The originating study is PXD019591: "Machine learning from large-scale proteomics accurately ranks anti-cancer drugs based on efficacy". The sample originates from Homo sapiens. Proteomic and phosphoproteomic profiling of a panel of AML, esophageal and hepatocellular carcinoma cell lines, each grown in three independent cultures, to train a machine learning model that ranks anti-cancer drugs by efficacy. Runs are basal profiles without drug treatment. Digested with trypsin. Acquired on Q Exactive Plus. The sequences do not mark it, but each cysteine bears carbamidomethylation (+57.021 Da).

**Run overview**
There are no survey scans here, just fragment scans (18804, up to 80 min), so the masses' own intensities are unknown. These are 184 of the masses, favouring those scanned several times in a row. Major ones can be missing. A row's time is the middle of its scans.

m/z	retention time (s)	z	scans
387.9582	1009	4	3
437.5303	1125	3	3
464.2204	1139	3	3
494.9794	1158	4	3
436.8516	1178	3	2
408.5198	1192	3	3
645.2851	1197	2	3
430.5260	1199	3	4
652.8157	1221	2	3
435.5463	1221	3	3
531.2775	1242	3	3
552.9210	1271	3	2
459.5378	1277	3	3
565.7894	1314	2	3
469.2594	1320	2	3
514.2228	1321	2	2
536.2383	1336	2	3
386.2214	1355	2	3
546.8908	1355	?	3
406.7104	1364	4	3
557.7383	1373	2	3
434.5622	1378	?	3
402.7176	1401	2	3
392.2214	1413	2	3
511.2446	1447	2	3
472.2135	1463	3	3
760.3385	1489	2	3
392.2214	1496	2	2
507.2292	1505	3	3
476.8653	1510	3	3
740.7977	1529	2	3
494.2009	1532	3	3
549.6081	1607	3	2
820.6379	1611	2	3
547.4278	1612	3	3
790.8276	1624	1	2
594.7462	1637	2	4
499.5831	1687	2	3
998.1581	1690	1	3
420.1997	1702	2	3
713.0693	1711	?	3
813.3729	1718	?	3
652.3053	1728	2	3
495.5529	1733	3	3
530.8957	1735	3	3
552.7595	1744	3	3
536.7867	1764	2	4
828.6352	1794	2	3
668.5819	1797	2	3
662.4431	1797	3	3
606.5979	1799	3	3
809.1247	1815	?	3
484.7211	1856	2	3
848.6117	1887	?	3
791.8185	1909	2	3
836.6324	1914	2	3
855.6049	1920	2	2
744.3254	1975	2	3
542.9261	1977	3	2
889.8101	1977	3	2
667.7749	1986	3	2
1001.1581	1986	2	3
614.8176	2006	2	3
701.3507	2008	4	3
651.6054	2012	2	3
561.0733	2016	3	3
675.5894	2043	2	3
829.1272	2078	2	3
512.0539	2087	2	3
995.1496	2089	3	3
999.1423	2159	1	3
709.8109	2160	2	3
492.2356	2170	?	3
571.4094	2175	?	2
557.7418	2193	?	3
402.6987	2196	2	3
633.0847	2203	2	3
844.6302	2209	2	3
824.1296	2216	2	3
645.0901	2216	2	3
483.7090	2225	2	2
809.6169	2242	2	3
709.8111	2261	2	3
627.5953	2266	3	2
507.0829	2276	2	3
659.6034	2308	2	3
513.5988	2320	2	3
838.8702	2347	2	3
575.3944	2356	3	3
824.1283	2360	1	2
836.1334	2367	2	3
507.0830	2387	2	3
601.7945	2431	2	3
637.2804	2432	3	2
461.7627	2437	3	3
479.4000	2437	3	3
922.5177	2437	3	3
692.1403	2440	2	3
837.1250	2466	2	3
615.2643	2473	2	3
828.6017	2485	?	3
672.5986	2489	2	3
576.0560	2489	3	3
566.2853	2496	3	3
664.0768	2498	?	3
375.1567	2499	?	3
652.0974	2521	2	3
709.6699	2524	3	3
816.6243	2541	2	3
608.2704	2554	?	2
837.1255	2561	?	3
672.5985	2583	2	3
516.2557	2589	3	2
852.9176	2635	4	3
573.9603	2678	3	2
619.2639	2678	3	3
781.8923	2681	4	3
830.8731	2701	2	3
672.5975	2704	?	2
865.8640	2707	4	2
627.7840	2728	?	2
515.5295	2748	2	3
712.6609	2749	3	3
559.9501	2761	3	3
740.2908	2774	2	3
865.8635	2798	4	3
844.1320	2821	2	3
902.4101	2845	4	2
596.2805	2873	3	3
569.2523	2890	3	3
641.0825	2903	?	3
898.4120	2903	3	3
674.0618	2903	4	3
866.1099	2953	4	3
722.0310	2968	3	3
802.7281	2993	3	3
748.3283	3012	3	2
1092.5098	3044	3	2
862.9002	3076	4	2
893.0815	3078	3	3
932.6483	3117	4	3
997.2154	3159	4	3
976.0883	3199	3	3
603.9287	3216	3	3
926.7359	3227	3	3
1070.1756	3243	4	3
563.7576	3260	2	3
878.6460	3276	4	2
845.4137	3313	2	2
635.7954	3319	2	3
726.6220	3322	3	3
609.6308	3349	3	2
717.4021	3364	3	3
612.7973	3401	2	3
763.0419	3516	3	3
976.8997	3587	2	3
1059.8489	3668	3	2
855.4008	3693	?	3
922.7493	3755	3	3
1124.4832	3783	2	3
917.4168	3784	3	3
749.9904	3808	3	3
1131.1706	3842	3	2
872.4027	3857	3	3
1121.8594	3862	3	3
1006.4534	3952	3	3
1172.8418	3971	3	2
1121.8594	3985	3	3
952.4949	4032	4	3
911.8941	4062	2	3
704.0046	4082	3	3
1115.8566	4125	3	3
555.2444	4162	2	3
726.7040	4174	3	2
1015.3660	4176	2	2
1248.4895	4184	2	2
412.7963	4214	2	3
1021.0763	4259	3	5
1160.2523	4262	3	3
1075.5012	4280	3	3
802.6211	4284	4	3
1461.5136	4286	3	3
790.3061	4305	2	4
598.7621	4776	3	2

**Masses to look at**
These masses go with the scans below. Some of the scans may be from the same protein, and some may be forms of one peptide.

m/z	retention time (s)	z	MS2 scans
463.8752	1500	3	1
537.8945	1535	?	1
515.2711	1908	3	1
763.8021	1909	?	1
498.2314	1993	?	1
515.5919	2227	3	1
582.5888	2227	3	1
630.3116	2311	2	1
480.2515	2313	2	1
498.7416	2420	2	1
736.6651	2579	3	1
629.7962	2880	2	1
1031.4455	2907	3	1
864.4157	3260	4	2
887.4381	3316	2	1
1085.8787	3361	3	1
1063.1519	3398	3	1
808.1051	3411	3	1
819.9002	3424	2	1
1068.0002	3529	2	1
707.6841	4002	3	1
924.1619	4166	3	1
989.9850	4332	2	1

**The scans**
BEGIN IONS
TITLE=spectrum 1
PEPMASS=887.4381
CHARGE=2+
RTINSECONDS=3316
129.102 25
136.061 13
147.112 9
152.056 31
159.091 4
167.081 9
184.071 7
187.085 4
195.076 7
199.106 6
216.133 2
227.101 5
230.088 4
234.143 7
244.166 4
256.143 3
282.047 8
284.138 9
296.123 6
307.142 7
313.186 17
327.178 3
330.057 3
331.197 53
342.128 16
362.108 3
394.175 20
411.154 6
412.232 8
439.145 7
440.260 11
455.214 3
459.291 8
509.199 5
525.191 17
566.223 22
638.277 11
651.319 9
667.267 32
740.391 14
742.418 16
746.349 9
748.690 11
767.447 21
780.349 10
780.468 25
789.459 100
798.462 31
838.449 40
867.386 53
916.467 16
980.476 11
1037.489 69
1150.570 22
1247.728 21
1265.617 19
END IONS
ID: RTS(ph)IIS(ph)LTPWKPSK
Confidence: 30%
Competing matches: RTS(ph)IISLT(ph)PWKPSK - 30%; RT(ph)SIIS(ph)LTPWKPSK - 20%; RT(ph)SIISLT(ph)PWKPSK - 15%
Positional isomers that this scan does not fully resolve.
Identified fragments for the first candidate: 129.102 y1-H2O, 147.112 y1, 159.091 imm. W, 216.133 y2-H2O, 234.143 y2, 313.186 y3-H2O, 327.178 b3-H3PO4, 331.197 y3, 440.260 b4-H3PO4, 459.291 y4, 651.319 b5, 742.418 y6, 838.449 precursor-H3PO4(2+)

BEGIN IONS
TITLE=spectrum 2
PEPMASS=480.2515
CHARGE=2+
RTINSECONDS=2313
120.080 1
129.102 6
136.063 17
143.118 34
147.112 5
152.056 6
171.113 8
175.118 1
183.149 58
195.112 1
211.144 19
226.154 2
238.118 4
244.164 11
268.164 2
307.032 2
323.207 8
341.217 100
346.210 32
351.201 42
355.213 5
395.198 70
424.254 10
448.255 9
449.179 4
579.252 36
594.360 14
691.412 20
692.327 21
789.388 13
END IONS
ID: AVPIGT(ph)PPK
Confidence: 99%
Identified fragments: 129.102 y1-H2O, 143.118 a2, 147.112 y1, 171.113 b2, 183.149 int(PI-CO), 195.112 int(PP), 211.144 int(PI), 226.154 y2-H2O, 244.164 y2, 268.164 b3, 323.207 y3-H2O, 341.217 y3, 346.210 y7-H3PO4(2+), 395.198 y7(2+), 424.254 y4-H3PO4, 449.179 int(PIGT(ph)), 579.252 y5, 594.360 y6-H3PO4, 691.412 y7-H3PO4, 789.388 y7

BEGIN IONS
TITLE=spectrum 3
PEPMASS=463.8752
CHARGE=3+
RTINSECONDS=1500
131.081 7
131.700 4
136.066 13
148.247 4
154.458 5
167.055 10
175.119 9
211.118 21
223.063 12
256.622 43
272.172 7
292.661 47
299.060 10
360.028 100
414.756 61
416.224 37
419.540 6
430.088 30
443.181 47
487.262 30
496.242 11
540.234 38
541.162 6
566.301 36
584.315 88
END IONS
ID: RGCS(ph)PPAPAGSPR
Confidence: 99%
Identified fragments: 175.119 y1, 272.172 y2, 292.661 y6(2+), 416.224 y4, 443.181 b4-H3PO4, 487.262 y5, 540.234 b5-H3PO4, 541.162 b4, 566.301 y6-H2O, 584.315 y6

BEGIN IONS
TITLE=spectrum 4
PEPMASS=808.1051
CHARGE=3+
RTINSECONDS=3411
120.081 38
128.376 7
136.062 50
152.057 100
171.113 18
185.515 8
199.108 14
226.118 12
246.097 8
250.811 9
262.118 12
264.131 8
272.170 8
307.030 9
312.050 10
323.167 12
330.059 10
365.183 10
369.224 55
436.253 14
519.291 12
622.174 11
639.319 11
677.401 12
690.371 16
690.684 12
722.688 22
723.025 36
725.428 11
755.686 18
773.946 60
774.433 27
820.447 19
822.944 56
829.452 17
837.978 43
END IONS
ID: TPPGALLGAPPPLVPAPRPSS(ph)PPR
Confidence: 75%
Competing matches: TPPGALLGAPPPLVPAPRPS(ph)SPPR - 15%
Positional isomers that this scan does not fully resolve.
Identified fragments for the first candidate: 171.113 a2, 199.108 b2, 226.118 int(PGA), 272.170 y2, 369.224 y3, 436.253 int(PPGAL), 519.291 b6-H2O, 725.428 y14-H3PO4(2+), 773.946 y15-H3PO4(2+), 822.944 y15(2+), 837.978 y17-H3PO4(2+)

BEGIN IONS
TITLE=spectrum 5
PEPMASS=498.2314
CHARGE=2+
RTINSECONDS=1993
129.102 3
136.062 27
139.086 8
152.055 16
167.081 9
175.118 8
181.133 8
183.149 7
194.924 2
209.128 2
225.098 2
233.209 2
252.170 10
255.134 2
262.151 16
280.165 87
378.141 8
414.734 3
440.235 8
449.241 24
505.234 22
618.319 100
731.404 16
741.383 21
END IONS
ID: S(ph)PIINESR
Confidence: 99%
Identified fragments: 167.081 b2-H3PO4, 175.118 y1, 262.151 y2, 280.165 b3-H3PO4, 378.141 b3, 414.734 y7(2+), 449.241 precursor-H3PO4(2+), 505.234 y4, 618.319 y5, 731.404 y6

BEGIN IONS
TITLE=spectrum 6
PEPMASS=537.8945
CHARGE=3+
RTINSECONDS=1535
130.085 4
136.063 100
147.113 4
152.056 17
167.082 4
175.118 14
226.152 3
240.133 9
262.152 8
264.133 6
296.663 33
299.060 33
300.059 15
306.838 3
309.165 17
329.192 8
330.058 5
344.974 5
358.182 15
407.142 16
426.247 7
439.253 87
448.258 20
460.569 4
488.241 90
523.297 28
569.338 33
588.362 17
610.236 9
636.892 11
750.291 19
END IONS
ID: RGSS(ph)AAAS(ph)PGSPPPGR
Confidence: 25%
Competing matches: RGS(ph)SAAAS(ph)PGSPPPGR - 25%; RGSS(ph)AAASPGS(ph)PPPGR - 15%; RGS(ph)SAAASPGS(ph)PPPGR - 15%
Positional isomers that this scan does not fully resolve.
Identified fragments for the first candidate: 175.118 y1, 262.152 y5(2+), 296.663 y6-H2O(2+), 329.192 y3, 426.247 y4, 523.297 y5, 610.236 b6, 750.291 b8-H3PO4

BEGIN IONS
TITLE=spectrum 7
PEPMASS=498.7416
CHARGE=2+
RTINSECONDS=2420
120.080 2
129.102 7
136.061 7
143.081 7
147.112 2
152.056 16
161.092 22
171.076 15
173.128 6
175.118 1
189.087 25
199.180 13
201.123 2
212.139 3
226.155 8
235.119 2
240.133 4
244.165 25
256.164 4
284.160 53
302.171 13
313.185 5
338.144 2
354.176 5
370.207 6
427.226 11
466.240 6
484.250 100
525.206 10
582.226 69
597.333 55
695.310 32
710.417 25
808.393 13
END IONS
ID: TSLLGGGS(ph)PK
Confidence: 99%
Identified fragments: 129.102 y1-H2O, 147.112 y1, 161.092 a2, 171.076 b2-H2O, 173.128 int(SL-CO), 189.087 b2, 201.123 int(SL), 226.155 y2-H2O, 244.165 y2, 284.160 b3-H2O, 302.171 b3, 313.185 y3-H3PO4, 370.207 y4-H3PO4, 427.226 y5-H3PO4, 484.250 y6-H3PO4, 525.206 y5, 582.226 y6, 597.333 y7-H3PO4, 695.310 y7, 710.417 y8-H3PO4, 808.393 y8

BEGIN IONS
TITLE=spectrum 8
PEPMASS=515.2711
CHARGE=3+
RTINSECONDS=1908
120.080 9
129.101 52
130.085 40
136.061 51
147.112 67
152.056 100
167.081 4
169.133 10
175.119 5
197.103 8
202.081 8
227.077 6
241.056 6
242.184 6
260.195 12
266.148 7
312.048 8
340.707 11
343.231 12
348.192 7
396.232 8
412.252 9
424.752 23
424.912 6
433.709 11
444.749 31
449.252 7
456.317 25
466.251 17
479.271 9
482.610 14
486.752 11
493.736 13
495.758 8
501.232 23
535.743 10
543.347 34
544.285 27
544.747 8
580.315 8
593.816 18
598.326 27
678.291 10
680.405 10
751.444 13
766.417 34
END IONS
ID: GRLS(ph)TTPAHSPVLK
Confidence: 50%
Competing matches: GRLSTT(ph)PAHSPVLK - 25%; GRLST(ph)TPAHSPVLK - 20%
Positional isomers that this scan does not fully resolve.
Identified fragments for the first candidate: 129.101 y1-H2O, 130.085 y1-NH3, 147.112 y1, 197.103 b2-NH3, 242.184 y2-H2O, 260.195 y2, 340.707 y6(2+), 348.192 b7-H3PO4(2+), 396.232 b4-H3PO4, 424.752 y8(2+), 456.317 y4, 482.610 precursor-H3PO4(3+), 495.758 b10-H3PO4(2+), 501.232 b9(2+), 535.743 b10-H2O(2+), 543.347 y5, 544.285 b11-H3PO4(2+), 544.747 b10(2+), 593.816 b12-H3PO4(2+), 598.326 b6-H3PO4, 678.291 b6-H2O, 680.405 y6, 751.444 y7, 766.417 b8-H3PO4

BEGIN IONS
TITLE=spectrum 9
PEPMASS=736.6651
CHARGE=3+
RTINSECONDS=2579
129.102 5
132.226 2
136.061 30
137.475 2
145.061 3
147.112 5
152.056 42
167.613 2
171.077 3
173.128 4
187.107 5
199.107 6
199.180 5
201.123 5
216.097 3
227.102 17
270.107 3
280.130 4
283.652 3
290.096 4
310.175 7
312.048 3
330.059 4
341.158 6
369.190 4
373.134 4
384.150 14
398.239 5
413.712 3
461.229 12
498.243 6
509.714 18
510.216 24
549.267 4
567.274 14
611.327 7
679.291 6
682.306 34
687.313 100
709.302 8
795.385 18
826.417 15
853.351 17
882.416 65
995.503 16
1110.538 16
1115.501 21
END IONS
ID: RTGS(ph)NISGASSDISLDEQYK
Confidence: 70%
Competing matches: RT(ph)GSNISGASSDISLDEQYK - 25%
Positional isomers that this scan does not fully resolve.
Identified fragments for the first candidate: 129.102 y1-H2O, 145.061 int(SG), 147.112 y1, 173.128 int(IS-CO), 201.123 int(IS), 216.097 int(SGA), 290.096 b5-NH3(2+), 310.175 y2, 373.134 int(DEQ), 413.712 b9-H3PO4(2+), 498.243 b5-H3PO4, 549.267 y4-H2O, 567.274 y4, 611.327 b6-H3PO4, 682.306 y5, 709.302 b6, 795.385 y6, 826.417 b9-H3PO4, 853.351 b8, 882.416 y7, 995.503 y8, 1110.538 y9, 1115.501 b12-H3PO4

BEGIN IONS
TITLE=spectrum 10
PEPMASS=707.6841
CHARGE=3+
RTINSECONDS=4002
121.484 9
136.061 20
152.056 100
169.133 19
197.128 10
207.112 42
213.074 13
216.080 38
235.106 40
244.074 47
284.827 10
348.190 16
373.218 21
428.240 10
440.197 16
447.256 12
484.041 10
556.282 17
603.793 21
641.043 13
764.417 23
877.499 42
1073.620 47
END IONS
ID: SFLVASVLPGPDGNINS(ph)PTR
Confidence: 90%
Identified fragments: 207.112 a2, 235.106 b2, 348.190 b3, 373.218 y3, 447.256 b4, 556.282 y5-H3PO4, 603.793 y12-H3PO4(2+)

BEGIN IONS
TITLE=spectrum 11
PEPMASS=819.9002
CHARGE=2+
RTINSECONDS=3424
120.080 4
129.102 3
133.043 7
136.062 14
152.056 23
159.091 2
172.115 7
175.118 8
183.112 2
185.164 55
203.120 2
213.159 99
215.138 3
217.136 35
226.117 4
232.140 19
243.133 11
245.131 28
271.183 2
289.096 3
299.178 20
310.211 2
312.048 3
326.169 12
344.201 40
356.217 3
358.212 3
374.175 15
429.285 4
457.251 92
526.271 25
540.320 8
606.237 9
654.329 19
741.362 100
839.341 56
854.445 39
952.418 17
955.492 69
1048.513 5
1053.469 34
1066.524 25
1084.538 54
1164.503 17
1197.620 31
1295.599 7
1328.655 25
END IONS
ID: LVMLETLSQS(ph)PQGR
Confidence: 99%
Identified fragments: 175.118 y1, 185.164 a2, 213.159 b2, 215.138 int(TL), 217.136 int(ML-CO), 226.117 int(PQ), 232.140 y2, 243.133 int(LE), 245.131 int(ML), 344.201 b3, 374.175 int(MLE), 457.251 y4, 526.271 y5-H3PO4, 606.237 y5-H2O, 654.329 y6-H3PO4, 741.362 y7-H3PO4, 839.341 y7, 854.445 y8-H3PO4, 952.418 y8, 955.492 y9-H3PO4, 1053.469 y9, 1084.538 y10-H3PO4, 1164.503 y10-H2O, 1197.620 y11-H3PO4, 1295.599 y11, 1328.655 y12-H3PO4

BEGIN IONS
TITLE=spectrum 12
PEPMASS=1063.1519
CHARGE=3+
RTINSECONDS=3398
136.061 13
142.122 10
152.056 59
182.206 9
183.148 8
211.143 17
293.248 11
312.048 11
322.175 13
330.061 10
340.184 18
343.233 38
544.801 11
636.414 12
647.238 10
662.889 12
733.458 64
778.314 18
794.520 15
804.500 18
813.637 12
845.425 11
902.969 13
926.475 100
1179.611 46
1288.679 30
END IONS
ID: CRQSVNVES(ph)ILGNSCDPEEEAPPPVPVK
Confidence: 30%
Competing matches: CRQS(ph)VNVESILGNSCDPEEEAPPPVPVK - 15%; CRQSVNVESILGNS(ph)CDPEEEAPPPVPVK - 15%
Positional isomers that this scan does not fully resolve.
Identified fragments for the first candidate: 343.233 y3, 636.414 y6, 733.458 y7, 804.500 y8, 1288.679 y12

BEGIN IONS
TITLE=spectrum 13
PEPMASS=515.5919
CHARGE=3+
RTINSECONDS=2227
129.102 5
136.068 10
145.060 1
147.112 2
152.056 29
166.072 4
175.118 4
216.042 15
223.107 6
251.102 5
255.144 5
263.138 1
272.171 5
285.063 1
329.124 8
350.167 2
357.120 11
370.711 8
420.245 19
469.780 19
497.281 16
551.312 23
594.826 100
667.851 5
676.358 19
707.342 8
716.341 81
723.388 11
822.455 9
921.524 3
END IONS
ID: IY(ph)SYVVSRPQPR
Confidence: 99%
Identified fragments: 175.118 y1, 216.042 imm. Y(ph), 223.107 int(SY-CO), 251.102 int(SY), 255.144 y2-NH3, 263.138 int(YV), 272.171 y2, 329.124 a2, 350.167 int(SYV), 357.120 b2, 370.711 y6(2+), 420.245 y7(2+), 469.780 y8(2+), 497.281 y4, 551.312 y9(2+), 594.826 y10(2+), 707.342 y11-H2O(2+), 716.341 y11(2+), 723.388 y6-NH3, 822.455 y7-NH3, 921.524 y8-NH3

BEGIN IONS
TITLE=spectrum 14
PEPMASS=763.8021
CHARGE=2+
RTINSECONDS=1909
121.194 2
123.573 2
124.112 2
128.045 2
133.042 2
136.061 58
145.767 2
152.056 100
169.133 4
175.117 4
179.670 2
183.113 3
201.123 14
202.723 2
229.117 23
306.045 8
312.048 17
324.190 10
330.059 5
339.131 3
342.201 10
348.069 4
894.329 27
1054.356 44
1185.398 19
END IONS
ID: EVLMCGNNNCCR
Confidence: 90%
Identified fragments: 133.042 imm. C(cam), 175.117 y1, 201.123 a2, 229.117 b2, 324.190 b3-H2O, 342.201 b3, 894.329 y7, 1054.356 y8, 1185.398 y9

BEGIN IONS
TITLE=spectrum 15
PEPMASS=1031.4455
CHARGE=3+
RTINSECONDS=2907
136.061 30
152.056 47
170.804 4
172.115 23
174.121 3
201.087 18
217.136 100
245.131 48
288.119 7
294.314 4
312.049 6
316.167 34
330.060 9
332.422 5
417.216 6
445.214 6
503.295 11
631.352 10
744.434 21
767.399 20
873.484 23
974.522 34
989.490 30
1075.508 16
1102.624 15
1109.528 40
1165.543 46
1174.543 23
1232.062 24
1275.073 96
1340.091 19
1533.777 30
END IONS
ID: MLAESDES(ph)GDEESVSQTDKTELQNTLR
Confidence: 95%
Identified fragments: 201.087 int(AE), 217.136 a2, 245.131 b2, 288.119 int(AES), 316.167 b3, 417.216 a4, 445.214 b4, 503.295 y4, 631.352 y5, 744.434 y6, 767.399 y13(2+), 873.484 y7, 974.522 y8, 989.490 y17(2+), 1075.508 y19(2+), 1102.624 y9, 1174.543 y21-H3PO4(2+), 1232.062 y22-H3PO4(2+), 1340.091 y24-H3PO4(2+), 1533.777 y13

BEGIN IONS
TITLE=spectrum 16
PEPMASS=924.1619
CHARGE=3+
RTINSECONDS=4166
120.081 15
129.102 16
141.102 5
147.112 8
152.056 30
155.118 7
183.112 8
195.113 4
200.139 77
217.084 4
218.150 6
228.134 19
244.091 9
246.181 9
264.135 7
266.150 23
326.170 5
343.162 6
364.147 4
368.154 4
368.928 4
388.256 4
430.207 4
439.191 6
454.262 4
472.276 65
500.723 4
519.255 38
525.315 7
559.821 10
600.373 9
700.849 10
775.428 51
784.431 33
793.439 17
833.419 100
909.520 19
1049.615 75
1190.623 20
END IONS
ID: LLQQQQAVPVPPAPSS(ph)PPPLWAGLAK
Confidence: 85%
Identified fragments: 129.102 y1-H2O, 147.112 y1, 200.139 y2-H2O, 218.150 y2, 266.150 int(PPA), 388.256 y4, 525.315 y10(2+), 559.821 y11-H3PO4(2+), 700.849 y13(2+), 784.431 y16-H3PO4(2+), 833.419 y16(2+), 909.520 b8, 1049.615 y10

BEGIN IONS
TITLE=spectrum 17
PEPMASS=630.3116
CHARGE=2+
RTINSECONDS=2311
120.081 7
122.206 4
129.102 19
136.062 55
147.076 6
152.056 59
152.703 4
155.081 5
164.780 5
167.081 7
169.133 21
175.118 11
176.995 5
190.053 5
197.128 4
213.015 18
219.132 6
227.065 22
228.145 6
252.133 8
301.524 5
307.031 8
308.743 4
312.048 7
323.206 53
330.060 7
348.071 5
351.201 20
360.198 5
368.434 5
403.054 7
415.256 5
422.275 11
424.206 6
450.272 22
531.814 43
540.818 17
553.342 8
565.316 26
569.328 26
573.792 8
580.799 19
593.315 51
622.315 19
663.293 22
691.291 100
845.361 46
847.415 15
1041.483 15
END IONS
ID: unknown

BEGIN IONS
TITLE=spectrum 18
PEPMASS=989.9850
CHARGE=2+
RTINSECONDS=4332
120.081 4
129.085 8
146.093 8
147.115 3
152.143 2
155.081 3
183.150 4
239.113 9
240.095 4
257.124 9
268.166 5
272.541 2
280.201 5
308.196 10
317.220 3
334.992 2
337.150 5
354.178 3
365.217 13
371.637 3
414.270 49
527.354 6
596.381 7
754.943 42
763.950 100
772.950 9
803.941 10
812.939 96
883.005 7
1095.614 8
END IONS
ID: QQPPLGPSS(ph)SLLS(ph)LPGLK
Confidence: 30%
Competing matches: QQPPLGPSSS(ph)LLS(ph)LPGLK - 30%; QQPPLGPS(ph)SSLLS(ph)LPGLK - 20%
Positional isomers that this scan does not fully resolve.
Identified fragments for the first candidate: 147.115 y1, 155.081 int(GP), 239.113 b2-H2O, 240.095 b2-NH3, 257.124 b2, 268.166 int(PLG), 308.196 int(PPL), 317.220 y3, 337.150 b3-NH3, 354.178 b3, 365.217 int(PPLG), 414.270 y4, 527.354 y5, 596.381 y6-H3PO4, 812.939 y16-H3PO4(2+)

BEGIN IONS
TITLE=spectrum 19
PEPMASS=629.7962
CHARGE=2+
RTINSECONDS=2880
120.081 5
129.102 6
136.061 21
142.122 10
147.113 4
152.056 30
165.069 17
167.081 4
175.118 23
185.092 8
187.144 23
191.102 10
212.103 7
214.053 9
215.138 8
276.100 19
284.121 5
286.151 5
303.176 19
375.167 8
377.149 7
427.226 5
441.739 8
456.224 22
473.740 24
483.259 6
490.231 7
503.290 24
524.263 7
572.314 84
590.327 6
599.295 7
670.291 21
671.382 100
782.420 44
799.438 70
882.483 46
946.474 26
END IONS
ID: LTM(ox)QVS(ph)SLQR
Confidence: 95%
Identified fragments: 175.118 y1, 187.144 a2, 215.138 b2, 276.100 int(M(ox)Q), 286.151 y2-NH3, 303.176 y2, 375.167 int(M(ox)QV), 377.149 int(TM(ox)Q), 473.740 y8-H3PO4(2+), 490.231 b4, 503.290 y4, 524.263 y9-H3PO4(2+), 572.314 y5-H3PO4, 670.291 y5, 671.382 y6-H3PO4, 799.438 y7-H3PO4, 946.474 y8-H3PO4

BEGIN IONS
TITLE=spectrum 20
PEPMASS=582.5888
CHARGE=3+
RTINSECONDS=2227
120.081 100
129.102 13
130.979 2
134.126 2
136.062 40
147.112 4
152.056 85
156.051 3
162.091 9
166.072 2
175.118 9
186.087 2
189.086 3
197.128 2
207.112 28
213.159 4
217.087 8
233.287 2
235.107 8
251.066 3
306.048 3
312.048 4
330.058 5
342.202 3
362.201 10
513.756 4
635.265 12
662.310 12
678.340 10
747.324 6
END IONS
ID: FSEIY(ph)HNINADQSK
Confidence: 85%
Identified fragments: 120.081 imm. F, 129.102 y1-H2O, 147.112 y1, 186.087 int(NA), 207.112 a2, 235.107 b2, 362.201 y3, 635.265 b10(2+), 662.310 y6, 747.324 y12-H2O(2+)

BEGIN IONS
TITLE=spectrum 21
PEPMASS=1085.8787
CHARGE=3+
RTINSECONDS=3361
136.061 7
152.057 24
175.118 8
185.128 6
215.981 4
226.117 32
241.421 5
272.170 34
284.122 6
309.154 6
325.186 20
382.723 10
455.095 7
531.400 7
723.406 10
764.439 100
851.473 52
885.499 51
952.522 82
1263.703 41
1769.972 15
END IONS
ID: LAQTQSSGPQTSTTPQVLS(ph)PTITSPPNALPR
Confidence: 90%
Identified fragments: 175.118 y1, 185.128 b2, 226.117 int(PQ), 272.170 y2, 309.154 int(PPN), 325.186 int(PQV), 382.723 y7(2+), 723.406 y14-H3PO4(2+), 764.439 y7, 851.473 y8, 885.499 y17-H3PO4(2+), 952.522 y9, 1263.703 y12, 1769.972 y17-H3PO4

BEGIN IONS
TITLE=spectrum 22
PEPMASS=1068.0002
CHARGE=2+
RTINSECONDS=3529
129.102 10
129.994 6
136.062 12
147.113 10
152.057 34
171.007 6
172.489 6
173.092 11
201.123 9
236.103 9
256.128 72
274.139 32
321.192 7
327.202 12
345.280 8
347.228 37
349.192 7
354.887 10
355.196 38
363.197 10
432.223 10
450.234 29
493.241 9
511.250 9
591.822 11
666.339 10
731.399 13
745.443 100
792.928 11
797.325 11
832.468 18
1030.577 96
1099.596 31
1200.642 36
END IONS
ID: TATVSS(ph)PLTS(ph)PTSPSTLSLK
Confidence: 75%
Competing matches: TATVS(ph)SPLTS(ph)PTSPSTLSLK - 15%
Positional isomers that this scan does not fully resolve.
Identified fragments for the first candidate: 129.102 y1-H2O, 147.113 y1, 173.092 b2, 201.123 int(TV), 256.128 b3-H2O, 274.139 b3, 347.228 y3, 355.196 b4-H2O, 745.443 y7, 832.468 y8, 1030.577 y10, 1099.596 y11-H3PO4, 1200.642 y12-H3PO4

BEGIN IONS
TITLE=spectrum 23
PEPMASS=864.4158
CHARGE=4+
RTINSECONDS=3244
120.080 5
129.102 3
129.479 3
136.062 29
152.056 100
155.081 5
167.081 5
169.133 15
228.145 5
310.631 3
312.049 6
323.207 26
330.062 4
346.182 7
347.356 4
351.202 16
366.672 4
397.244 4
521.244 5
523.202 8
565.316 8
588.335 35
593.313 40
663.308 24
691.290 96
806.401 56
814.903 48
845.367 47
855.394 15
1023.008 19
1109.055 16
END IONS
ID: RAS(ph)AGPAPGPVVTAEGLHPSLPSPTGNST(ph)PLGSSK
Confidence: 35%
Competing matches: RAS(ph)AGPAPGPVVTAEGLHPSLPS(ph)PTGNSTPLGSSK - 25%; RAS(ph)AGPAPGPVVTAEGLHPSLPSPTGNS(ph)TPLGSSK - 15%; RAS(ph)AGPAPGPVVTAEGLHPS(ph)LPSPTGNSTPLGSSK - 5%
Positional isomers that this scan does not fully resolve.
Identified fragments for the first candidate: 129.102 y1-H2O, 155.081 int(GP), 228.145 b2, 310.631 b6(2+), 351.202 int(PGPV), 397.244 int(PVVT), 521.244 b11(2+), 523.202 b5, 588.335 y6, 593.313 b7-H3PO4, 691.290 b7, 806.401 b17(2+), 845.367 b9, 1109.055 y23-H3PO4(2+)

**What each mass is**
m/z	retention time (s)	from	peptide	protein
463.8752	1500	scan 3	RGCS(ph)PPAPAGSPR	FAM117A
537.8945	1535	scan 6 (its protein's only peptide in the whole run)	RGSS(ph)AAAS(ph)PGSPPPGR (site uncertain)	STK32C (rests on one peptide)
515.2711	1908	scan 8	GRLS(ph)TTPAHSPVLK (site uncertain)	AMOTL1
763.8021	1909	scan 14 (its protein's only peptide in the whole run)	EVLMCGNNNCCR	DNMT3A (rests on one peptide)
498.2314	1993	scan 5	S(ph)PIINESR	PRP4K
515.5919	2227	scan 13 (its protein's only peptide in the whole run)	IY(ph)SYVVSRPQPR	FAF2 (rests on one peptide)
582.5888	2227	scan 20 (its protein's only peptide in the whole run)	FSEIY(ph)HNINADQSK	ARNT (rests on one peptide)
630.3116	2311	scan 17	unassigned	-
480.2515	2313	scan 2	AVPIGT(ph)PPK	PATL1
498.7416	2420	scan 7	TSLLGGGS(ph)PK	NIPBL
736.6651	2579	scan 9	RTGS(ph)NISGASSDISLDEQYK (site uncertain)	OSBP
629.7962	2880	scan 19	LTM(ox)QVS(ph)SLQR	DEK
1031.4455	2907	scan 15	MLAESDES(ph)GDEESVSQTDKTELQNTLR	OSBP
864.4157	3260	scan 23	RAS(ph)AGPAPGPVVTAEGLHPSLPSPTGNST(ph)PLGSSK (only a guess)	TBC1D10B, if the peptide is right
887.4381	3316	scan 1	RTS(ph)IIS(ph)LTPWKPSK (site uncertain)	EVI2B
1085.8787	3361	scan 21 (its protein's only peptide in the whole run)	LAQTQSSGPQTSTTPQVLS(ph)PTITSPPNALPR	CDC27 (rests on one peptide)
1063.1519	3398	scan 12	CRQSVNVES(ph)ILGNSCDPEEEAPPPVPVK (only a guess)	PAG1, if the peptide is right
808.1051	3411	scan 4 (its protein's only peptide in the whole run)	TPPGALLGAPPPLVPAPRPSS(ph)PPR (site uncertain)	FBRS (rests on one peptide)
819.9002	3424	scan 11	LVMLETLSQS(ph)PQGR	PCBP1
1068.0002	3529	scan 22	TATVSS(ph)PLTS(ph)PTSPSTLSLK (site uncertain)	BIN2
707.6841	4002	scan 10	SFLVASVLPGPDGNINS(ph)PTR	POGZ
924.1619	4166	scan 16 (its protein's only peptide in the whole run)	LLQQQQAVPVPPAPSS(ph)PPPLWAGLAK	GIGYF1 (rests on one peptide)
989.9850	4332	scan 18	QQPPLGPSS(ph)SLLS(ph)LPGLK (only a guess)	TBC1D10B, if the peptide is right

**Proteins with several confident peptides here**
- Scans 9 and 15: 2 peptides of Oxysterol-binding protein 1 (OSBP, P22059). These scans cover residues 186-212 and 376-395 of its 807 residues.